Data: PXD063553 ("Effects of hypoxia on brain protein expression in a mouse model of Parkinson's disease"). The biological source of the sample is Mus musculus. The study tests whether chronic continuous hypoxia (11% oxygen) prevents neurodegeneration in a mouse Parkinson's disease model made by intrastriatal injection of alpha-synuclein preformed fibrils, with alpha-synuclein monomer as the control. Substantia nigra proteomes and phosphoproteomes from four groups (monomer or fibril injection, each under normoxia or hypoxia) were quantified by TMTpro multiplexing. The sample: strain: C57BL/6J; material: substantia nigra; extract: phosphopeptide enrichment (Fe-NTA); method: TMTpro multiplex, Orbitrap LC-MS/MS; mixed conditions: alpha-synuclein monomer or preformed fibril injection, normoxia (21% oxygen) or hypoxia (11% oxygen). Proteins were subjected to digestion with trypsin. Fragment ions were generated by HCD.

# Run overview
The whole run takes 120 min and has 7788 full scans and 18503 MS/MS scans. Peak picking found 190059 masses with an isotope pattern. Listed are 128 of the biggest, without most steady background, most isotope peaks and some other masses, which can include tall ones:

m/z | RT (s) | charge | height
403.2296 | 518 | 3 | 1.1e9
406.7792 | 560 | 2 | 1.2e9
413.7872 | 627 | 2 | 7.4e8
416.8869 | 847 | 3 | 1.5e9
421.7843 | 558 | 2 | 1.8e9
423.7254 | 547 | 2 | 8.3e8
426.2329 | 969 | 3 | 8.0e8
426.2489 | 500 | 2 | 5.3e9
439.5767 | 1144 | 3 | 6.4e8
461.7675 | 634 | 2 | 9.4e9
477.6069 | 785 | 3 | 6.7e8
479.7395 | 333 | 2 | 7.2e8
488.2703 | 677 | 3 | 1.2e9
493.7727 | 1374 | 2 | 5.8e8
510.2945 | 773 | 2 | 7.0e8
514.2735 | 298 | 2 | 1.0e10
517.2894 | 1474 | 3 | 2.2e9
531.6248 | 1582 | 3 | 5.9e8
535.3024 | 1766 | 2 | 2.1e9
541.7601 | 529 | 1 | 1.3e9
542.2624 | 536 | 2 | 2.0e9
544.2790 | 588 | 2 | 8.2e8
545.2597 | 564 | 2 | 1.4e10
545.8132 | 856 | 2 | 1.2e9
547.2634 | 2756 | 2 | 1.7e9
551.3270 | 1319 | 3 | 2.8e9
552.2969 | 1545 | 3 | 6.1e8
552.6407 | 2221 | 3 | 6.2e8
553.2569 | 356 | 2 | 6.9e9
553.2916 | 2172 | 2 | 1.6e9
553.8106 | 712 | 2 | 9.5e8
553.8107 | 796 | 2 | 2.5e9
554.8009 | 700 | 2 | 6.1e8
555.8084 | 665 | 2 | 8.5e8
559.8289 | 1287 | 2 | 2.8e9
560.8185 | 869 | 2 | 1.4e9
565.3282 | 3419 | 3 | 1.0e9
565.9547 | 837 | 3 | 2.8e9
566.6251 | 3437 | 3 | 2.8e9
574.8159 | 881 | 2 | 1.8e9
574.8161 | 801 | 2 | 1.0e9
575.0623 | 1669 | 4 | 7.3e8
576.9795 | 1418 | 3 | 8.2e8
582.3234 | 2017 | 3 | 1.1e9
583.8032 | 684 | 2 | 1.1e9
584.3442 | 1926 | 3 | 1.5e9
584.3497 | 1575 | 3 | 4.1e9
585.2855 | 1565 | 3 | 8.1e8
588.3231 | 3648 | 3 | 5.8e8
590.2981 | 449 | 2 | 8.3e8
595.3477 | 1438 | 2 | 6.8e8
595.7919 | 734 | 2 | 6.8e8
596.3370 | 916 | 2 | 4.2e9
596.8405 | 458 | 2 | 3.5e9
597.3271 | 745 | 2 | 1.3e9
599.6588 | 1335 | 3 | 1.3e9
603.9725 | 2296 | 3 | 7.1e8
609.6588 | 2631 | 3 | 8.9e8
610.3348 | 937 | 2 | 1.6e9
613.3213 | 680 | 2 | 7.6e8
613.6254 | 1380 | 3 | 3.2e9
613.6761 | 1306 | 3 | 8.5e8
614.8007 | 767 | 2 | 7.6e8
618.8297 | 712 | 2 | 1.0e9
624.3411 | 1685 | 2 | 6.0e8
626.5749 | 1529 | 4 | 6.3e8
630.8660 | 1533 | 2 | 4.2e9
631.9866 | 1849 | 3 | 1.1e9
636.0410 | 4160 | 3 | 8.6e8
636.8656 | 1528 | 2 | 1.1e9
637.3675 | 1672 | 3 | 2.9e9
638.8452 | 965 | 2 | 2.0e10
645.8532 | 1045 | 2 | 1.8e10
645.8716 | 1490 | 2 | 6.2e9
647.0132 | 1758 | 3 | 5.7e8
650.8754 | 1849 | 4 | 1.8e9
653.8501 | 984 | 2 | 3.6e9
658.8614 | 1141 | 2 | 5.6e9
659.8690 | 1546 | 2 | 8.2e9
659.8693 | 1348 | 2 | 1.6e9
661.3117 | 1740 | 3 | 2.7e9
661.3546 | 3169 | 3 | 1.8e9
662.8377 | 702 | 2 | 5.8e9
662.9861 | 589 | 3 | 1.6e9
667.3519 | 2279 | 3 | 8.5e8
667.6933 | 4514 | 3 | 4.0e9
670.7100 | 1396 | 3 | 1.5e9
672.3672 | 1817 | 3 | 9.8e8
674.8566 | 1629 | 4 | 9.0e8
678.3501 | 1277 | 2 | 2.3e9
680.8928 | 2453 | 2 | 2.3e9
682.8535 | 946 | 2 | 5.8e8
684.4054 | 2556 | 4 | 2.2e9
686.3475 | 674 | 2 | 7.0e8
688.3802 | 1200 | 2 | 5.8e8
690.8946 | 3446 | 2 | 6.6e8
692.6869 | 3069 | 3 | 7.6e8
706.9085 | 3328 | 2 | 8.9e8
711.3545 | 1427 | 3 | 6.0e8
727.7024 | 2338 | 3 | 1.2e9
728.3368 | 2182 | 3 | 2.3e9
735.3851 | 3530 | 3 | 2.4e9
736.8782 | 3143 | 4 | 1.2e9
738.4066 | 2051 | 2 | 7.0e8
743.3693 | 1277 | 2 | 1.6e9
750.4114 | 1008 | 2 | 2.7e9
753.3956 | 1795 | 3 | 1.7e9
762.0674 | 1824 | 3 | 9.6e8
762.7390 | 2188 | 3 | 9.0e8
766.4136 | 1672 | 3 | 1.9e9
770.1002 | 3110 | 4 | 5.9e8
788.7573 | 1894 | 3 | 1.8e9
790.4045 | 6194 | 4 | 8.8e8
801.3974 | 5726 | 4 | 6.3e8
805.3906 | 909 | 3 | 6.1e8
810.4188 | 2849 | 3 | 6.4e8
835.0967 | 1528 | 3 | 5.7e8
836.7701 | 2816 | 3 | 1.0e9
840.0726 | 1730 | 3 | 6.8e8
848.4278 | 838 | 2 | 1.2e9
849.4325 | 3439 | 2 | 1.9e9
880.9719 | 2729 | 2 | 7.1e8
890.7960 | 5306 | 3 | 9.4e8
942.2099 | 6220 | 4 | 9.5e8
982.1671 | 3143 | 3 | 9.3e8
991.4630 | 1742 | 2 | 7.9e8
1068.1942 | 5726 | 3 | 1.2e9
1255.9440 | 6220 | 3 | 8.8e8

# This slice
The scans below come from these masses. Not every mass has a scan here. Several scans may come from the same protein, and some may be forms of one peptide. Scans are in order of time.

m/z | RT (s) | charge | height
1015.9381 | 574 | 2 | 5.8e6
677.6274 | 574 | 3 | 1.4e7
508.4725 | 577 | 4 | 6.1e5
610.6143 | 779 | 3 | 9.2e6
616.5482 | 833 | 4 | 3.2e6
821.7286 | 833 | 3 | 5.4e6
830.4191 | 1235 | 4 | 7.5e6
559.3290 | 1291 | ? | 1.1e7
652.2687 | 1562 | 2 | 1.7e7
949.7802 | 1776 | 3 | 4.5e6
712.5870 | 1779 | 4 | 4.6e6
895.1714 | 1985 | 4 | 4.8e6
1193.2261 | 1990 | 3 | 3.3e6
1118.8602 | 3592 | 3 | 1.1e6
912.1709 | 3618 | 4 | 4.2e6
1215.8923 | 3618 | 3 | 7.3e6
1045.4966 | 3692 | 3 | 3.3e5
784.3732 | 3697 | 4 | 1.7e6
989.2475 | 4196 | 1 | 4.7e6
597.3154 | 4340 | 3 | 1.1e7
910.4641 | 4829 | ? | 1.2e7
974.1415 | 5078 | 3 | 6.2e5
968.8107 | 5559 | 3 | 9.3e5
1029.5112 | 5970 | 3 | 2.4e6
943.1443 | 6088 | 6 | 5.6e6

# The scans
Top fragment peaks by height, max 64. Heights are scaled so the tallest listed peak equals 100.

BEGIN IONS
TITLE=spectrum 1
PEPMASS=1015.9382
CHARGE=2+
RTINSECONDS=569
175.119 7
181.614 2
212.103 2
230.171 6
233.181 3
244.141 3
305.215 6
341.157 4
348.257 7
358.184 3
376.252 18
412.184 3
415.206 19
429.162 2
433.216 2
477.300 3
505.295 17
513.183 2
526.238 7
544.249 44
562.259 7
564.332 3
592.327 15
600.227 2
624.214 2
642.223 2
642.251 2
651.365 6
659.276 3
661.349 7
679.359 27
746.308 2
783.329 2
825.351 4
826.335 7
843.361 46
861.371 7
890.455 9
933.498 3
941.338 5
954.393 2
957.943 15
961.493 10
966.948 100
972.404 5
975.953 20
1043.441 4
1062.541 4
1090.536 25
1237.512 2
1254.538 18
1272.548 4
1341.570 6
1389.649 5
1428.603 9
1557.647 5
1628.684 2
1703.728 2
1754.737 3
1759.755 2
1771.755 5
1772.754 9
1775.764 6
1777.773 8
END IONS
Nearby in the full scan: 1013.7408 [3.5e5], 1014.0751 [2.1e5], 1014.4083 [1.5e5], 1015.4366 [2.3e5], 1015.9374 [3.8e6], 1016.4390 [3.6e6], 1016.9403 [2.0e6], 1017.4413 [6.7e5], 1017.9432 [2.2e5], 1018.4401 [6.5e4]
What each peak is: y1 (175.119) | internal PN (212.103) | y2-H3PO4 (244.141) | whole tag (305.215) | a1 (348.257) | y3-H3PO4 (358.184) | b1 (376.252) | internal PNAE (412.184) | y4-H3PO4 (415.206) | internal EPSD (429.162) | a2 (477.300) | b2 (505.295) | y4 (513.183) | y5-H3PO4 (544.249) | a3 (564.332) | b3 (592.327) | internal PSDEGN (600.227) | y5-H2O (624.214) | y5 (642.223) | a4 (651.365) | y6-H3PO4 (659.276) | b4-H2O (661.349) | b4 (679.359) | y7-H3PO4 (746.308) | y8-H3PO4 (843.361) | b6 (890.455) | a7 (933.498) | y8 (941.338) | b7 (961.493) | prec-H3PO4^2 (966.948) | y9-H3PO4 (972.404) | y10-H3PO4 (1043.441) | a8 (1062.541) | b8 (1090.536) | y12-H3PO4 (1254.538) | y13-H3PO4 (1341.570) | b11 (1389.649) | y14-H3PO4 (1428.603) | y15-H3PO4 (1557.647)
Leading candidate: [+304.2071]-AESSPNAEPSDEGNS[+79.9663]R
Probability correct: 99%
Lower-ranked matches: none

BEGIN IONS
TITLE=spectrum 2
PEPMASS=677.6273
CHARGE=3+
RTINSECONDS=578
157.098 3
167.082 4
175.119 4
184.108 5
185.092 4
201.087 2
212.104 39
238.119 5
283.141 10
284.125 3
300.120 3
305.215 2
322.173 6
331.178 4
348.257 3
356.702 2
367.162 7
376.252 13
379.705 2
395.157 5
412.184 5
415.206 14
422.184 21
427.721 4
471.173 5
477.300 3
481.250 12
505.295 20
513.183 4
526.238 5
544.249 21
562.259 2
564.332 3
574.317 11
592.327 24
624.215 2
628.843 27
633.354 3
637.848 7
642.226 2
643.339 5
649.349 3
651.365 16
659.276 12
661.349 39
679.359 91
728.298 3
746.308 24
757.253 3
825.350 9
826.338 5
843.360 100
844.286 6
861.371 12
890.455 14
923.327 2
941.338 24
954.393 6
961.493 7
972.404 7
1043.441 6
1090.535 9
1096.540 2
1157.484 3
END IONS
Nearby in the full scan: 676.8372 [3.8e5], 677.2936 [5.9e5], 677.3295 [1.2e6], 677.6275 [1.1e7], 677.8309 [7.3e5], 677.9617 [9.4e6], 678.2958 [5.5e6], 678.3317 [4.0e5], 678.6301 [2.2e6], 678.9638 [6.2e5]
Same neutral mass as scan 1, at another charge and at about the same time. The peaks in common include scan 1's b4, b6, b7, b8, y1, y4, y5 and y8.
What each peak is: internal SP-CO (157.098) | internal SP-H2O (167.082) | y1 (175.119) | internal PN-CO (184.108) | internal SP (185.092) | internal AE (201.087) | internal PN (212.104) | internal PNA (283.141) | internal PSD (300.120) | whole tag (305.215) | a1 (348.257) | b1 (376.252) | internal PNAE (412.184) | y4-H3PO4 (415.206) | y8-H3PO4^2 (422.184) | y8^2 (471.173) | a2 (477.300) | b2 (505.295) | y4 (513.183) | y5-H3PO4 (544.249) | a3 (564.332) | b3-H2O (574.317) | b3 (592.327) | y5-H2O (624.215) | y5 (642.226) | a4 (651.365) | y6-H3PO4 (659.276) | b4-H2O (661.349) | b4 (679.359) | y7-H3PO4 (746.308) | y6 (757.253) | y8-H3PO4 (843.360) | y7 (844.286) | b6 (890.455) | y8-H2O (923.327) | y8 (941.338) | b7 (961.493) | y9-H3PO4 (972.404) | y10-H3PO4 (1043.441) | b8 (1090.535) | y11-H3PO4 (1157.484)
Leading candidate: [+304.2071]-AESSPNAEPSDEGNS[+79.9663]R
Probability correct: 99%
Lower-ranked matches: none

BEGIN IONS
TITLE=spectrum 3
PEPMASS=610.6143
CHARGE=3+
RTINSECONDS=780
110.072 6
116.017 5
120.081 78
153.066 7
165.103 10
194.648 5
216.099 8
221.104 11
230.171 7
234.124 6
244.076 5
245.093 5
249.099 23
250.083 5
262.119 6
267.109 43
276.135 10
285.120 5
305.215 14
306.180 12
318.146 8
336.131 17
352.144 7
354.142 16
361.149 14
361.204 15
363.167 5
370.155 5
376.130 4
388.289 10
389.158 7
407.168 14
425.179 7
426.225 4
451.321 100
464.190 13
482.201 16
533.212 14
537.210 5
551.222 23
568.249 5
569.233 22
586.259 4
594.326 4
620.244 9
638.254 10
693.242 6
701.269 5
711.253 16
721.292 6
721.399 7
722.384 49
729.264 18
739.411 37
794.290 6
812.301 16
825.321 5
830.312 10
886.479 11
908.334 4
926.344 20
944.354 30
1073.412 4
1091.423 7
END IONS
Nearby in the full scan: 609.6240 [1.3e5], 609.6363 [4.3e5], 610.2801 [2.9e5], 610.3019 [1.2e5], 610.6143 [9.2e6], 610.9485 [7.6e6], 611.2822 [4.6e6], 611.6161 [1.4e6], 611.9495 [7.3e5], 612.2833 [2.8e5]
What each peak is: immonium H (110.072) | immonium F (120.081) | internal TN (216.099) | internal NF-CO (234.124) | b2-H2O (249.099) | internal NF (262.119) | b2 (267.109) | internal FQ (276.135) | b6^2 (285.120) | whole tag (305.215) | y2^2 (306.180) | b3-H2O (336.131) | b3 (354.142) | internal TNF (363.167) | internal C[+57.0215]TN (376.130) | b4-H2O (407.168) | b4 (425.179) | y1 (451.321) | b5-H2O (464.190) | b5 (482.201) | b10-H2O^2 (537.210) | b6-H2O (551.222) | b6 (569.233) | y2-NH3 (594.326) | a7 (701.269) | b7-H2O (711.253) | y3-H2O (721.399) | y3-NH3 (722.384) | b7 (729.264) | y3 (739.411) | b8-H2O (812.301) | b8 (830.312) | y4 (886.479) | b9-H2O (926.344) | b9 (944.354) | b10-H2O (1073.412) | b10 (1091.423)
Leading candidate: EHSAGSC[+57.0215]TNFQC[+57.0215]K[+304.2071]
Probability correct: 99%
Lower-ranked matches: none

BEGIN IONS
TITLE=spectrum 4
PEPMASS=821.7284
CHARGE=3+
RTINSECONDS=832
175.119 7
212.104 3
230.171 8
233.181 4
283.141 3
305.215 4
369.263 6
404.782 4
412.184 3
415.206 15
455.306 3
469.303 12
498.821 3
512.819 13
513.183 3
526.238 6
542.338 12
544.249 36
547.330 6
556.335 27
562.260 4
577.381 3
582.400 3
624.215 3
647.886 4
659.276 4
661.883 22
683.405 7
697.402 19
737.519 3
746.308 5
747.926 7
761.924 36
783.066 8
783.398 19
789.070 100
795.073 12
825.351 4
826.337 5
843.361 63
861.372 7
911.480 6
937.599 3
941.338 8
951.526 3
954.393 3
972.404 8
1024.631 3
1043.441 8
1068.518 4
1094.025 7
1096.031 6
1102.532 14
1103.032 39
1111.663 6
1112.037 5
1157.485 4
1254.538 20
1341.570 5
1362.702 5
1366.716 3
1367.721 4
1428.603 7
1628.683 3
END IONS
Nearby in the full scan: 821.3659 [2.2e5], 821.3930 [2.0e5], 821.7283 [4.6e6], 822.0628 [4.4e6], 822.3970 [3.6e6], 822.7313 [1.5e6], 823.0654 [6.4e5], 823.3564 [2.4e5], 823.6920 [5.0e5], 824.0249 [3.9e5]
Against scan 1, this peptide measures about 432.30 Da heavier. Recurring here: that scan's y1, y4 and y8. Shifted by that mass: that scan's b2 to 937.599 (b3 here), b3 to 1024.631 (b4 here), b4 to 1111.663 (b5 here).
What each peak is: y1 (175.119) | internal PN (212.104) | internal PNA (283.141) | whole tag (305.215) | b1^2 (369.263) | b2^2 (404.782) | internal PNAE (412.184) | y4-H3PO4 (415.206) | b3^2 (469.303) | b4^2 (512.819) | y4 (513.183) | y5-H3PO4 (544.249) | b5-H2O^2 (547.330) | b5^2 (556.335) | y5-H2O (624.215) | y6-H3PO4 (659.276) | b7^2 (661.883) | b8^2 (697.402) | b1 (737.519) | y7-H3PO4 (746.308) | b9^2 (761.924) | prec-H3PO4^3 (789.070) | y8-H3PO4 (843.361) | b12^2 (911.480) | b3 (937.599) | y8 (941.338) | y9-H3PO4 (972.404) | b4 (1024.631) | y10-H3PO4 (1043.441) | b5 (1111.663) | y11-H3PO4 (1157.485) | y12-H3PO4 (1254.538) | y13-H3PO4 (1341.570) | y14-H3PO4 (1428.603) | y16-H3PO4 (1628.683)
Leading candidate: [+304.2071]-K[+304.2071]AESSPNAEPSDEGNS[+79.9663]R
Probability correct: 99%
Lower-ranked matches: none

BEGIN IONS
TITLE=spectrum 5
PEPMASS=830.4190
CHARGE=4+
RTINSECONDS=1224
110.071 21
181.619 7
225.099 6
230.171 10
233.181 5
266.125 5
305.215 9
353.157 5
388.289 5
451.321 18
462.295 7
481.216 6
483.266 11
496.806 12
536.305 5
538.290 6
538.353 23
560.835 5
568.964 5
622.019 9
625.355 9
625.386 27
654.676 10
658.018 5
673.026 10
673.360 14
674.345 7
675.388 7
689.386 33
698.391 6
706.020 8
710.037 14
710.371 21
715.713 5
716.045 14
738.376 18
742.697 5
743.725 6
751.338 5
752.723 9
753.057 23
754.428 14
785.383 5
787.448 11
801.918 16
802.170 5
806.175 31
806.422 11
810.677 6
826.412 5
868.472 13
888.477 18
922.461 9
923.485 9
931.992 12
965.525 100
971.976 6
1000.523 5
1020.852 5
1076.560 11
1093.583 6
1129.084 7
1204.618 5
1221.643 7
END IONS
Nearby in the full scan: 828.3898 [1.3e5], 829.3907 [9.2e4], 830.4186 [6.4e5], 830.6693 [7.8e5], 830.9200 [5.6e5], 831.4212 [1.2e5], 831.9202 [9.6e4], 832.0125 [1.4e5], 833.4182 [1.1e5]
What each peak is: immonium H (110.071) | internal SH (225.099) | internal HQ (266.125) | whole tag (305.215) | internal SHQ (353.157) | y1 (451.321) | b3^2 (462.295) | internal SHQQ (481.216) | y6^2 (483.266) | b4-H3PO4^2 (496.806) | y7-H2O^2 (538.290) | y2 (538.353) | b5-H3PO4^2 (560.835) | b6-H3PO4^2 (625.355) | y3 (625.386) | b6^2 (674.345) | b7-H3PO4^2 (689.386) | b7^2 (738.376) | b14^3 (742.697) | y4 (754.428) | b15^3 (785.383) | b9-H3PO4^2 (787.448) | y5 (868.472) | b11-H3PO4^2 (888.477) | y14^2 (922.461) | b12-H3PO4^2 (931.992) | y6 (965.525) | b12-H2O^2 (971.976) | b13-H3PO4^2 (1000.523) | y7-NH3 (1076.560) | y7 (1093.583) | y8-NH3 (1204.618) | y8 (1221.643)
Leading candidate: [+304.2071]-GK[+304.2071]ES[+79.9663]QEQPVSDSHQQPNESSK[+304.2071]
Probability correct: 98%
Lower-ranked matches: none

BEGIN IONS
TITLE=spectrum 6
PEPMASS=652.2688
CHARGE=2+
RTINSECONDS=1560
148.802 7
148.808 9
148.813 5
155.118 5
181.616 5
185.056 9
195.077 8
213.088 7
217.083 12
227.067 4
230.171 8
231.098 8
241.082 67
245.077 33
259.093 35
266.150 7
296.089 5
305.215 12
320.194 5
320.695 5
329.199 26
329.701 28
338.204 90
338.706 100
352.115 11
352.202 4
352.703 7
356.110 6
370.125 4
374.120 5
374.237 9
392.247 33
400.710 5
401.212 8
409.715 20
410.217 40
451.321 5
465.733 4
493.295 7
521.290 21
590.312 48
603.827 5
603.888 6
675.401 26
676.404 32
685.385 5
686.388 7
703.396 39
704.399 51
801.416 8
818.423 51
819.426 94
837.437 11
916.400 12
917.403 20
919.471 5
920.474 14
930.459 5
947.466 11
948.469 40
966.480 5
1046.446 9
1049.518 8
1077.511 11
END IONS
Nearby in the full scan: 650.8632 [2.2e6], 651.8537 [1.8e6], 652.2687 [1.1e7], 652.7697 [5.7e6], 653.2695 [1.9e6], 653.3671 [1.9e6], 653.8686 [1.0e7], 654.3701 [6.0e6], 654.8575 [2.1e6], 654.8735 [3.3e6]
What each peak is: nothing assigned
Leading candidate: unknown

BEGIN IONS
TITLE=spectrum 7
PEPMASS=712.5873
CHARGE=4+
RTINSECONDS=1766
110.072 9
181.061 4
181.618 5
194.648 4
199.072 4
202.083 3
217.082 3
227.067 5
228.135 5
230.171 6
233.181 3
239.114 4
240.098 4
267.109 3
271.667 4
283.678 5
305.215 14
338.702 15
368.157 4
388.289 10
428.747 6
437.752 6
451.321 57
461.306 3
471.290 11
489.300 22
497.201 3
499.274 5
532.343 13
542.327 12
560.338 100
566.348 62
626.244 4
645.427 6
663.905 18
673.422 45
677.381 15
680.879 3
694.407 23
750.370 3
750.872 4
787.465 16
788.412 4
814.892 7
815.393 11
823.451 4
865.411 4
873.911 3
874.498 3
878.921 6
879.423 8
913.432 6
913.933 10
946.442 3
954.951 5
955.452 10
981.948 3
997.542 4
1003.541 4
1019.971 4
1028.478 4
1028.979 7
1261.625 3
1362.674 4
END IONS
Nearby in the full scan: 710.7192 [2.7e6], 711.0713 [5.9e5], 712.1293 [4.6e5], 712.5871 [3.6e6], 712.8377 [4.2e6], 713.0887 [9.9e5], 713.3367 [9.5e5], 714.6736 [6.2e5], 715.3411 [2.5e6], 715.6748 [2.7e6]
What each peak is: immonium H (110.072) | internal SE-H2O (199.072) | internal NS (202.083) | internal SE (217.082) | internal LN (228.135) | internal TH (239.114) | internal HE (267.109) | y2^2 (283.678) | whole tag (305.215) | y3-H2O^2 (338.702) | internal ETH (368.157) | y1 (451.321) | a2 (461.306) | b2-H2O (471.290) | b2 (489.300) | internal EETH (497.201) | a3 (532.343) | b3-H2O (542.327) | b3 (560.338) | y2 (566.348) | a4 (645.427) | b4 (673.422) | y3-NH3 (677.381) | y3 (694.407) | b11^2 (750.370) | b11^2 M+1 (750.872) | b5 (787.465) | b12^2 (814.892) | b12^2 M+1 (815.393) | y4 (823.451) | y12-H3PO4^2 (873.911) | b6 (874.498) | b13^2 (878.921) | b13^2 M+1 (879.423) | b14-H3PO4^2 (913.432) | b14-H3PO4^2 M+1 (913.933) | y14-H3PO4^2 (981.948) | b7 (1003.541) | b16-H3PO4^2 (1028.478) | b16-H3PO4^2 M+1 (1028.979) | b9 (1261.625) | b10 (1362.674)
Leading candidate: [+304.2071]-PSALNSEEETHEQS[+79.9663]TEQDK[+304.2071]
Probability correct: 95%
Lower-ranked matches: [+304.2071]-PSALNSEEETHEQST[+79.9663]EQDK[+304.2071] [5%]

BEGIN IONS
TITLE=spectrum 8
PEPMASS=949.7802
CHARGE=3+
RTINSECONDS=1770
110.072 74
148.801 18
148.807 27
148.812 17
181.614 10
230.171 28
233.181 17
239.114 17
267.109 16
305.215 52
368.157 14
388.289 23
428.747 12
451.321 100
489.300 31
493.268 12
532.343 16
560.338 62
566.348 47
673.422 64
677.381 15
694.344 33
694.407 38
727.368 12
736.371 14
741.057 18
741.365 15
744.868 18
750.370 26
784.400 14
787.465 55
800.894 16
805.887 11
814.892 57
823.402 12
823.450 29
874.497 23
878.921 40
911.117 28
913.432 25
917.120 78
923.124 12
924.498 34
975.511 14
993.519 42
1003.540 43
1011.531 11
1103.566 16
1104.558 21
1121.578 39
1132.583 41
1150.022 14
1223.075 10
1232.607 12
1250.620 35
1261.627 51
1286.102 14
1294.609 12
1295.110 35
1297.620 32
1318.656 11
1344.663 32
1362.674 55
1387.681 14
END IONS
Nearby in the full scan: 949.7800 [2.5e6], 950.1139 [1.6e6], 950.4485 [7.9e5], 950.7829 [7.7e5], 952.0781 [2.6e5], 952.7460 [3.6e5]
The same neutral mass as scan 7, in a different charge state and at about the same time. The peaks in common include scan 7's b10, b11^2, b12^2, b13^2, y1, y2, y3 and y4.
What each peak is: immonium H (110.072) | internal TH (239.114) | internal HE (267.109) | whole tag (305.215) | internal ETH (368.157) | y1 (451.321) | b2 (489.300) | a3 (532.343) | b3 (560.338) | y2 (566.348) | b4 (673.422) | y3-NH3 (677.381) | y9-H3PO4^2 (694.344) | y3 (694.407) | b11-H2O^2 (741.365) | y10-H3PO4^2 (744.868) | b11^2 (750.370) | b5 (787.465) | b12-H2O^2 (805.887) | b12^2 (814.892) | y4 (823.450) | b6 (874.497) | b13^2 (878.921) | b14-H3PO4^2 (913.432) | prec-H3PO4^3 (917.120) | y5 (924.498) | y6-H3PO4 (993.519) | b7 (1003.540) | y7-H3PO4 (1121.578) | b8 (1132.583) | b18-H3PO4^2 (1150.022) | y8-H3PO4 (1250.620) | b9 (1261.627) | b10-H2O (1344.663) | b10 (1362.674) | y9-H3PO4 (1387.681)
Leading candidate: [+304.2071]-PSALNSEEETHEQS[+79.9663]TEQDK[+304.2071]
Probability correct: 98%
Lower-ranked matches: none

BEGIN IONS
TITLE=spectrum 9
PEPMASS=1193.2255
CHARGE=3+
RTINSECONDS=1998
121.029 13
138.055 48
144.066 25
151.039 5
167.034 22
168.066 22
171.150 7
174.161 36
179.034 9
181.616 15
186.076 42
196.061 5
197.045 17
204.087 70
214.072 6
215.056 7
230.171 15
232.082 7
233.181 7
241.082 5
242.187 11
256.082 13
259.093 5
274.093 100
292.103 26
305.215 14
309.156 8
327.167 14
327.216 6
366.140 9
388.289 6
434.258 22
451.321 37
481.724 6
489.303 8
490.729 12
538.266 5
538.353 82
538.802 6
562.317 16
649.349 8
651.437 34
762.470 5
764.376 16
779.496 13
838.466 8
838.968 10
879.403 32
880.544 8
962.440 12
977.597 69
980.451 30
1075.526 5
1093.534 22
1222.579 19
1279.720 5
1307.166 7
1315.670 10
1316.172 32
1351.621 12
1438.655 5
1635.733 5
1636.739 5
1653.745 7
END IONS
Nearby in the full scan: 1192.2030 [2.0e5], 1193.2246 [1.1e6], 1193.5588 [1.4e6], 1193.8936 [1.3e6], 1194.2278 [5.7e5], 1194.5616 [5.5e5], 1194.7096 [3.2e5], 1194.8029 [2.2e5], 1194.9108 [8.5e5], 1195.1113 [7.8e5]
What each peak is: HexNAc fragment oxonium (138.055) | HexNAc fragment oxonium (144.066) | HexNAc-2H2O oxonium (168.066) | HexNAc-H2O oxonium (186.076) | HexNAc oxonium (204.087) | internal EE-H2O (241.082) | internal EE (259.093) | NeuAc-H2O oxonium (274.093) | NeuAc oxonium (292.103) | whole tag (305.215) | internal QPT-H2O (309.156) | internal QPT (327.167) | HexHexNAc oxonium (366.140) | b1 (434.258) | y1 (451.321) | y6^2 (489.303) | y2 (538.353) | b2 (562.317) | b3 (649.349) | y3 (651.437) | y4-NH3 (762.470) | b4 (764.376) | y4 (779.496) | b5 (879.403) | y5 (880.544) | b6-H2O (962.440) | y6 (977.597) | b6 (980.451) | b7-H2O (1075.526) | b7 (1093.534) | b8 (1222.579) | y9 (1279.720) | Y0^2 (1315.670) | b9 (1351.621) | b10 (1438.655) | b12-H2O (1635.733) | b12-H2O M+1 (1636.739) | b12 (1653.745)
Leading candidate: [+304.2071]-EQSDDTLEESSQPTQISK[+304.2071] + O-linked sugar of composition HexNAc1Hex1NeuAc2 (+947.323 Da) (site open)
Probability correct: 90%
Lower-ranked matches: none

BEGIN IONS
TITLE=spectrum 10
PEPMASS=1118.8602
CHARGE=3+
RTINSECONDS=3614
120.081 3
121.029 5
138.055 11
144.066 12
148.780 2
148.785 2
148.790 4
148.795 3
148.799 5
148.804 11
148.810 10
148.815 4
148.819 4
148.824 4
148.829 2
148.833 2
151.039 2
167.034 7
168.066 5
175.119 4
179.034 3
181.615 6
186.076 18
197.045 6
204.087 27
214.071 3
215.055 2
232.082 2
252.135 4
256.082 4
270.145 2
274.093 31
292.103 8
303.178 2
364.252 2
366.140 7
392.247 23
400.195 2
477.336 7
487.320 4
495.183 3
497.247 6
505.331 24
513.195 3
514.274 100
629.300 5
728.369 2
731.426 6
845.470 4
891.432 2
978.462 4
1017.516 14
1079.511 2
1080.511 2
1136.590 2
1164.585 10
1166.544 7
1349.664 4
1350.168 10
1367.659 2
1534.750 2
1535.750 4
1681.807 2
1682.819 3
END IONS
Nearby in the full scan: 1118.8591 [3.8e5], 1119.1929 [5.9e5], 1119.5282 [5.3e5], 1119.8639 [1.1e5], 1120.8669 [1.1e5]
What each peak is: immonium F (120.081) | HexNAc fragment oxonium (138.055) | HexNAc fragment oxonium (144.066) | HexNAc-2H2O oxonium (168.066) | y1 (175.119) | HexNAc-H2O oxonium (186.076) | HexNAc oxonium (204.087) | internal PAT-H2O (252.135) | internal PAT (270.145) | NeuAc-H2O oxonium (274.093) | NeuAc oxonium (292.103) | y2 (303.178) | a1 (364.252) | HexHexNAc oxonium (366.140) | b1 (392.247) | y3-NH3 (400.195) | a2 (477.336) | b2-H2O (487.320) | y4-NH3 (497.247) | b2 (505.331) | internal PENGD (513.195) | y4 (514.274) | y5 (629.300) | y6 (728.369) | b4 (731.426) | b5 (845.470) | y7 (891.432) | y8 (978.462) | b7 (1017.516) | y9 (1079.511) | y9 M+1 (1080.511) | a8 (1136.590) | b8 (1164.585) | y10 (1166.544) | Y0^2 (1349.664) | Y0^2 M+1 (1350.168) | y14 (1534.750) | y14 M+1 (1535.750) | y15 (1681.807) | y15 M+1 (1682.819)
Leading candidate: [+304.2071]-SLPENGDFPATVSTSYVDPNQR with O-linked sugar of composition HexNAc1Hex1NeuAc1 (+656.228 Da); the site is not settled
Probability correct: 90%
Lower-ranked matches: none

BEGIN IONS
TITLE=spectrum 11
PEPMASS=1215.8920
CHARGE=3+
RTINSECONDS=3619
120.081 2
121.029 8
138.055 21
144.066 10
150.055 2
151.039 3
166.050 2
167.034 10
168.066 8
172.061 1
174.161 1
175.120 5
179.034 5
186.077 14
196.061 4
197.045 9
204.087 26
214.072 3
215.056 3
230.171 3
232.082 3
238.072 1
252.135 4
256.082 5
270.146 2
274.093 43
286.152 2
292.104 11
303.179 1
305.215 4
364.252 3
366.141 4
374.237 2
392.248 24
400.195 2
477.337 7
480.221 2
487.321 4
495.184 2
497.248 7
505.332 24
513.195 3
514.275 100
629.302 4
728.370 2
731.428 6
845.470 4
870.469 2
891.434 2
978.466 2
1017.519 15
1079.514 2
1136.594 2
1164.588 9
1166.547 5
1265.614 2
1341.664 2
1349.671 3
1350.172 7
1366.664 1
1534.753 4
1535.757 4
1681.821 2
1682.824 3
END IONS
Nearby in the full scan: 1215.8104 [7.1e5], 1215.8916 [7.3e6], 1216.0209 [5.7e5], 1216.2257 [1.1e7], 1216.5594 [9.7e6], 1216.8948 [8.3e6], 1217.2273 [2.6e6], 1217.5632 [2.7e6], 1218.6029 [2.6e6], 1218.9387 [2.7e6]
What each peak is: immonium F (120.081) | HexNAc fragment oxonium (138.055) | HexNAc fragment oxonium (144.066) | HexNAc-2H2O oxonium (168.066) | y1 (175.120) | HexNAc-H2O oxonium (186.077) | HexNAc oxonium (204.087) | internal PAT-H2O (252.135) | internal PAT (270.146) | NeuAc-H2O oxonium (274.093) | y2-NH3 (286.152) | NeuAc oxonium (292.104) | y2 (303.179) | whole tag (305.215) | a1 (364.252) | HexHexNAc oxonium (366.141) | b1 (392.248) | y3-NH3 (400.195) | a2 (477.337) | b2-H2O (487.321) | y4-NH3 (497.248) | b2 (505.332) | internal PENGD (513.195) | y4 (514.275) | y5 (629.302) | y6 (728.370) | b4 (731.428) | b5 (845.470) | y7 (891.434) | y8 (978.466) | b7 (1017.519) | y9 (1079.514) | a8 (1136.594) | b8 (1164.588) | y10 (1166.547) | y11 (1265.614) | Y0^2 (1349.671) | Y0^2 M+1 (1350.172) | y12 (1366.664) | y14 (1534.753) | y14 M+1 (1535.757) | y15 (1681.821) | y15 M+1 (1682.824)
Leading candidate: [+304.2071]-SLPENGDFPATVSTSYVDPNQR with O-linked sugar of composition HexNAc1Hex1NeuAc2 (+947.323 Da); the site is not settled
Probability correct: 90%
Lower-ranked matches: none

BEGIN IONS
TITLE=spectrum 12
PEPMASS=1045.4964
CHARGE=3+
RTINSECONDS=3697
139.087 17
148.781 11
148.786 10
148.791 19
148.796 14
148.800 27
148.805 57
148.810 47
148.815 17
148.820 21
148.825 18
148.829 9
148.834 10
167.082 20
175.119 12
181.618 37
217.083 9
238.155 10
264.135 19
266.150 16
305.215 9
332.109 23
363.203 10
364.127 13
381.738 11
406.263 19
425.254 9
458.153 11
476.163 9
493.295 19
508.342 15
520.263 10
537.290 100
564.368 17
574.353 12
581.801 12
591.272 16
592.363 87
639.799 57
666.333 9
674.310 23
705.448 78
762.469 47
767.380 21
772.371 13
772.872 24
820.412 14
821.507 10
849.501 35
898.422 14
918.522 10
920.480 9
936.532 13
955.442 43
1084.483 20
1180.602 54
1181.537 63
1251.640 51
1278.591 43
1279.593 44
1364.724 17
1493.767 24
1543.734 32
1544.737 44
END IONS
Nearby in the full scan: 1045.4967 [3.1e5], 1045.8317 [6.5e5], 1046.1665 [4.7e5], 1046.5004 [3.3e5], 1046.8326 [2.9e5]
What each peak is: y1 (175.119) | internal SE (217.083) | whole tag (305.215) | internal SED (332.109) | internal PVS[+79.9663] (364.127) | b1 (406.263) | b2 (493.295) | y5-NH3 (520.263) | y5 (537.290) | a3 (564.368) | b3-H2O (574.353) | y11^2 (591.272) | b3 (592.363) | y12^2 (639.799) | y6 (666.333) | y13-H3PO4^2 (674.310) | b4 (705.448) | b5 (762.469) | y7 (767.380) | y15-H3PO4^2 (772.371) | y15-H3PO4^2 M+1 (772.872) | a6 (821.507) | b6 (849.501) | y8 (898.422) | b7-H2O (918.522) | b7 (936.532) | y9 (955.442) | y10 (1084.483) | b9 (1180.602) | y11 (1181.537) | b10 (1251.640) | y12 (1278.591) | y12 M+1 (1279.593) | b11 (1364.724) | b12 (1493.767) | y15-H3PO4 (1543.734) | y15-H3PO4 M+1 (1544.737)
Leading candidate: [+304.2071]-TSVLGSSEDAIEPVS[+79.9663]PPEGMTEPGHAR
Probability correct: 99%
Lower-ranked matches: none

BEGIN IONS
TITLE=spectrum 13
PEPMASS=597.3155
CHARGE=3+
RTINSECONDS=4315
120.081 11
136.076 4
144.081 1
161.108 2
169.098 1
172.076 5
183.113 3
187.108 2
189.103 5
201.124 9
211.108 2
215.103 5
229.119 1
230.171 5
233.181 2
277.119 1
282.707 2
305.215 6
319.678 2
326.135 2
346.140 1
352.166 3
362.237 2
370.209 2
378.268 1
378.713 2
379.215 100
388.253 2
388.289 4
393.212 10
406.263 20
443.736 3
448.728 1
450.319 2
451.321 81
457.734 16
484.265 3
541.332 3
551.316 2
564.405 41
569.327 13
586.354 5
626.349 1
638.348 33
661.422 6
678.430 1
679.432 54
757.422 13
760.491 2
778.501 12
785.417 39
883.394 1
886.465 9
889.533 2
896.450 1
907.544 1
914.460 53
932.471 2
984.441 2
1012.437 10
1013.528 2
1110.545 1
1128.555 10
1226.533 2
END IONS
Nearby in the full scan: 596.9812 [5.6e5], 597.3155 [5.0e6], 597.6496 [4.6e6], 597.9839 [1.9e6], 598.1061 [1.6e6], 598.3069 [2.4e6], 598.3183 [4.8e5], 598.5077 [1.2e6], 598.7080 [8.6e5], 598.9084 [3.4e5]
What each peak is: immonium F (120.081) | immonium Y (136.076) | internal VD-CO (187.108) | internal EV-CO (201.124) | internal EV-H2O (211.108) | internal VD (215.103) | internal EV (229.119) | internal FE (277.119) | y2^2 (282.707) | whole tag (305.215) | a1 (378.268) | b1 (406.263) | y1 (451.321) | a2 (541.332) | b2-H2O (551.316) | y2 (564.405) | b2 (569.327) | b3-H3PO4 (638.348) | y3-H2O (661.422) | y3 (679.432) | y4-H2O (760.491) | y4 (778.501) | b4-H3PO4 (785.417) | b4 (883.394) | y5-H2O (889.533) | y5 (907.544) | b5-H3PO4 (914.460) | a5 (984.441) | b5 (1012.437) | b6-H3PO4 (1013.528) | b7-H3PO4 (1128.555) | b7 (1226.533)
Leading candidate: [+304.2071]-TYS[+79.9663]FEVDLK[+304.2071]
Probability correct: 99%
Lower-ranked matches: none

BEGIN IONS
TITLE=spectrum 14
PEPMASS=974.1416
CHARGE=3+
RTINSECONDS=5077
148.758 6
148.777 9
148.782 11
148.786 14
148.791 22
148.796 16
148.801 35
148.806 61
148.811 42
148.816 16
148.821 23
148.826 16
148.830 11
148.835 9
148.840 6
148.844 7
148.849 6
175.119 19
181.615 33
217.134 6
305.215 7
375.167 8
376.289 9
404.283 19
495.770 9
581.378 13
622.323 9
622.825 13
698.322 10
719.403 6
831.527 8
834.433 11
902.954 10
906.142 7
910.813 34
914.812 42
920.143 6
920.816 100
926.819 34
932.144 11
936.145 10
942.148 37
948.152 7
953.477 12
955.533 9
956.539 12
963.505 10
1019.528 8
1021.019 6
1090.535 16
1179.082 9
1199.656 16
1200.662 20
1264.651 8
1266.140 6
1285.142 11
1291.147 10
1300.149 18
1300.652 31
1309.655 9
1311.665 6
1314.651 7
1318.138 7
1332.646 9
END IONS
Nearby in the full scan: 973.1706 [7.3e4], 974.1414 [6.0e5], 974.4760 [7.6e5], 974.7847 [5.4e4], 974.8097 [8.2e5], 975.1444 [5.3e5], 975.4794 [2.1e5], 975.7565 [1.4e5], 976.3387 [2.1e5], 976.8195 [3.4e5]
What each peak is: y1 (175.119) | whole tag (305.215) | a1 (376.289) | b1 (404.283) | b5^2 (495.770) | y5-CH4SO (581.378) | b8-H3PO4^2 (622.323) | b8-H3PO4^2 M+1 (622.825) | b9-NH3^2 (698.322) | b3 (719.403) | b4 (834.433) | y8-CH4SO (955.533) | y8 (1019.528) | y10-CH4SO (1199.656) | y10-CH4SO M+1 (1200.662)
Leading candidate: [+304.2071]-VWEDRPSS[+79.9663]AGSTPFPYNPLIM[+15.9949]R
Probability correct: 45%
Lower-ranked matches: [+304.2071]-VWEDRPS[+79.9663]SAGSTPFPYNPLIM[+15.9949]R [30%]

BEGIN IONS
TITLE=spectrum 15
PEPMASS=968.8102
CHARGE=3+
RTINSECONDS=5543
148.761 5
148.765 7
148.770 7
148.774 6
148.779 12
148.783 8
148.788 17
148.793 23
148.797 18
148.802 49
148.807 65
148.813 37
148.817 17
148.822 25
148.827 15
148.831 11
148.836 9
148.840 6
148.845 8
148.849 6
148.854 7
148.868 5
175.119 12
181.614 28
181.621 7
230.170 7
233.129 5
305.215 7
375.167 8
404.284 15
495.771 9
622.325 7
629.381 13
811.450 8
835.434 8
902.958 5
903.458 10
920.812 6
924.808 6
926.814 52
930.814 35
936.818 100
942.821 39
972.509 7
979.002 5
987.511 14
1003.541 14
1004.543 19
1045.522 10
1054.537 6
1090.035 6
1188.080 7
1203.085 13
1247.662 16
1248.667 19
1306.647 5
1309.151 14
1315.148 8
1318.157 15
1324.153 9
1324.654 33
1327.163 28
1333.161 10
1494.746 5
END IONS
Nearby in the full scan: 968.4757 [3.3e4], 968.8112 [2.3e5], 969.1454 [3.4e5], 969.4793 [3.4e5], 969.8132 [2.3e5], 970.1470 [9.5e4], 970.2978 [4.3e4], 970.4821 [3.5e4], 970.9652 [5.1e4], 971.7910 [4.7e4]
What each peak is: y1 (175.119) | whole tag (305.215) | b1 (404.284) | b5^2 (495.771) | b8-H3PO4^2 (622.325) | y5 (629.381) | y8 (1003.541) | y10 (1247.662) | y10 M+1 (1248.667)
Leading candidate: [+304.2071]-VWEDRPSS[+79.9663]AGSTPFPYNPLIMR
Probability correct: 50%
Lower-ranked matches: [+304.2071]-VWEDRPS[+79.9663]SAGSTPFPYNPLIMR [30%]; [+304.2071]-VWEDRPSSAGST[+79.9663]PFPYNPLIMR [5%]

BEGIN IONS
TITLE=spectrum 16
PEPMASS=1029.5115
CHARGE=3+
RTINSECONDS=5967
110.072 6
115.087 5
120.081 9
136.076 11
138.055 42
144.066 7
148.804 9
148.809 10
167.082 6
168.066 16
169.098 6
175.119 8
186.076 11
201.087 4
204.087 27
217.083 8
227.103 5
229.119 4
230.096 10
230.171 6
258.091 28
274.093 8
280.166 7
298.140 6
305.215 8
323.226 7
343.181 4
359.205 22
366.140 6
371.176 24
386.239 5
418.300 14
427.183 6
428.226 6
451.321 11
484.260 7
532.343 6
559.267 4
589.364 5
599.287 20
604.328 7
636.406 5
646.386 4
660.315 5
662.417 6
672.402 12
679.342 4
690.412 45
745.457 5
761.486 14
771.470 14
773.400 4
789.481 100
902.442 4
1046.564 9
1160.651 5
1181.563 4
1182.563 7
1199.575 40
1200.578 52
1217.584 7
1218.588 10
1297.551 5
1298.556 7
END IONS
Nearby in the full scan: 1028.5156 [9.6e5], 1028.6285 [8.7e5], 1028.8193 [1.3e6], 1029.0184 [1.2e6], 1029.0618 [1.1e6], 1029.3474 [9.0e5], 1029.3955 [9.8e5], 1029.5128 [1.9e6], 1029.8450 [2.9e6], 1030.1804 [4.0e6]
What each peak is: internal PA (169.098) | y1 (175.119) | internal AE (201.087) | internal DT (217.083) | internal LD (229.119) | internal PC[+57.0215]-CO (230.096) | internal PC[+57.0215] (258.091) | internal PAE (298.140) | whole tag (305.215) | y3 (359.205) | internal PC[+57.0215]L (371.176) | b1 (418.300) | y7-H2O^2 (427.183) | y4-H3PO4 (428.226) | internal PC[+57.0215]LL (484.260) | b2 (532.343) | y5-H3PO4 (559.267) | b3 (589.364) | internal PC[+57.0215]LLD (599.287) | y6-H3PO4 (660.315) | a4 (662.417) | b4-H2O (672.402) | b4 (690.412) | a5 (761.486) | b5-H2O (771.470) | y7-H3PO4 (773.400) | b5 (789.481) | y8-H3PO4 (902.442) | b7 (1046.564) | y11-H3PO4 (1199.575) | y11-H3PO4 M+1 (1200.578) | y11 (1297.551) | y11 M+1 (1298.556)
Leading candidate: [+304.2071]-LNGTVPC[+57.0215]LLDTSTIPAEELTMS[+79.9663]PSR
Probability correct: 98%
Lower-ranked matches: none

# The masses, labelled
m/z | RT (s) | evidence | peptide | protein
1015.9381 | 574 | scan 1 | [+304.2071]-AESSPNAEPSDEGNS[+79.9663]R | Sparcl1
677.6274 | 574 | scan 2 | [+304.2071]-AESSPNAEPSDEGNS[+79.9663]R | Sparcl1
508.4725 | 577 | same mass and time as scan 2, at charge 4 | [+304.2071]-AESSPNAEPSDEGNS[+79.9663]R | Sparcl1
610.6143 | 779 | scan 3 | EHSAGSC[+57.0215]TNFQC[+57.0215]K[+304.2071] | Sparcl1
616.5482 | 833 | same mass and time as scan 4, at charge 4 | [+304.2071]-K[+304.2071]AESSPNAEPSDEGNS[+79.9663]R | Sparcl1
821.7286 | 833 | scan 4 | [+304.2071]-K[+304.2071]AESSPNAEPSDEGNS[+79.9663]R | Sparcl1
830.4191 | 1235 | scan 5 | [+304.2071]-GK[+304.2071]ES[+79.9663]QEQPVSDSHQQPNESSK[+304.2071] | Sparcl1
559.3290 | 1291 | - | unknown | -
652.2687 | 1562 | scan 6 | unknown | -
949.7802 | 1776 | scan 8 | [+304.2071]-PSALNSEEETHEQS[+79.9663]TEQDK[+304.2071] | Sparcl1
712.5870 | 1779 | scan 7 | [+304.2071]-PSALNSEEETHEQS[+79.9663]TEQDK[+304.2071] (site uncertain) | Sparcl1
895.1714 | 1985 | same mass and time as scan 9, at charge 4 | [+304.2071]-EQSDDTLEESSQPTQISK[+304.2071] and O-linked sugar of composition HexNAc1Hex1NeuAc2 (+947.323 Da), position not fixed by the fragments | Sparcl1
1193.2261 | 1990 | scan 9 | [+304.2071]-EQSDDTLEESSQPTQISK[+304.2071] plus O-linked sugar of composition HexNAc1Hex1NeuAc2 (+947.323 Da), site not determined | Sparcl1
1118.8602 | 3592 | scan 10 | [+304.2071]-SLPENGDFPATVSTSYVDPNQR with O-linked sugar of composition HexNAc1Hex1NeuAc1 (+656.228 Da); the site is not settled | Sparcl1
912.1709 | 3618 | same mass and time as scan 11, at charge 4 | [+304.2071]-SLPENGDFPATVSTSYVDPNQR plus O-linked sugar of composition HexNAc1Hex1NeuAc2 (+947.323 Da), site not determined | Sparcl1
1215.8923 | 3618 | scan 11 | [+304.2071]-SLPENGDFPATVSTSYVDPNQR with O-linked sugar of composition HexNAc1Hex1NeuAc2 (+947.323 Da) (unlocalised) | Sparcl1
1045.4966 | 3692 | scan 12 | [+304.2071]-TSVLGSSEDAIEPVS[+79.9663]PPEGMTEPGHAR | Ncor2
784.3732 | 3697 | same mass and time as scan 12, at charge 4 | [+304.2071]-TSVLGSSEDAIEPVS[+79.9663]PPEGMTEPGHAR | Ncor2
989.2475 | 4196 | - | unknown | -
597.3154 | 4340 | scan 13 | [+304.2071]-TYS[+79.9663]FEVDLK[+304.2071] | Sparcl1
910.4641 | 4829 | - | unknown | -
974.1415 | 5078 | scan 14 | [+304.2071]-VWEDRPSS[+79.9663]AGSTPFPYNPLIM[+15.9949]R (only a guess) | Ncor2, if the peptide is right
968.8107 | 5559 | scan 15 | [+304.2071]-VWEDRPSS[+79.9663]AGSTPFPYNPLIMR (site uncertain) | Ncor2
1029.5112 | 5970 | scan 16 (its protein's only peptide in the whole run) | [+304.2071]-LNGTVPC[+57.0215]LLDTSTIPAEELTMS[+79.9663]PSR | Strada (rests on one peptide)
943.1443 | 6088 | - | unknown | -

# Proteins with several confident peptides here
- Scans 1, 2, 3, 4, 5, 7, 8, 9, 10, 11 and 13: 8 peptides of SPARC-like protein 1 (Sparcl1, P70663). These scans cover residues 65-92, 125-146, 152-172, 238-255 and 396-425 of its 650 residues.
- Scans 12 and 15: 2 peptides of Nuclear receptor corepressor 2 (Ncor2, Q9WU42). These scans cover residues 2167-2193 and 2404-2425 of its 2472 residues. Scan 14 may belong here too.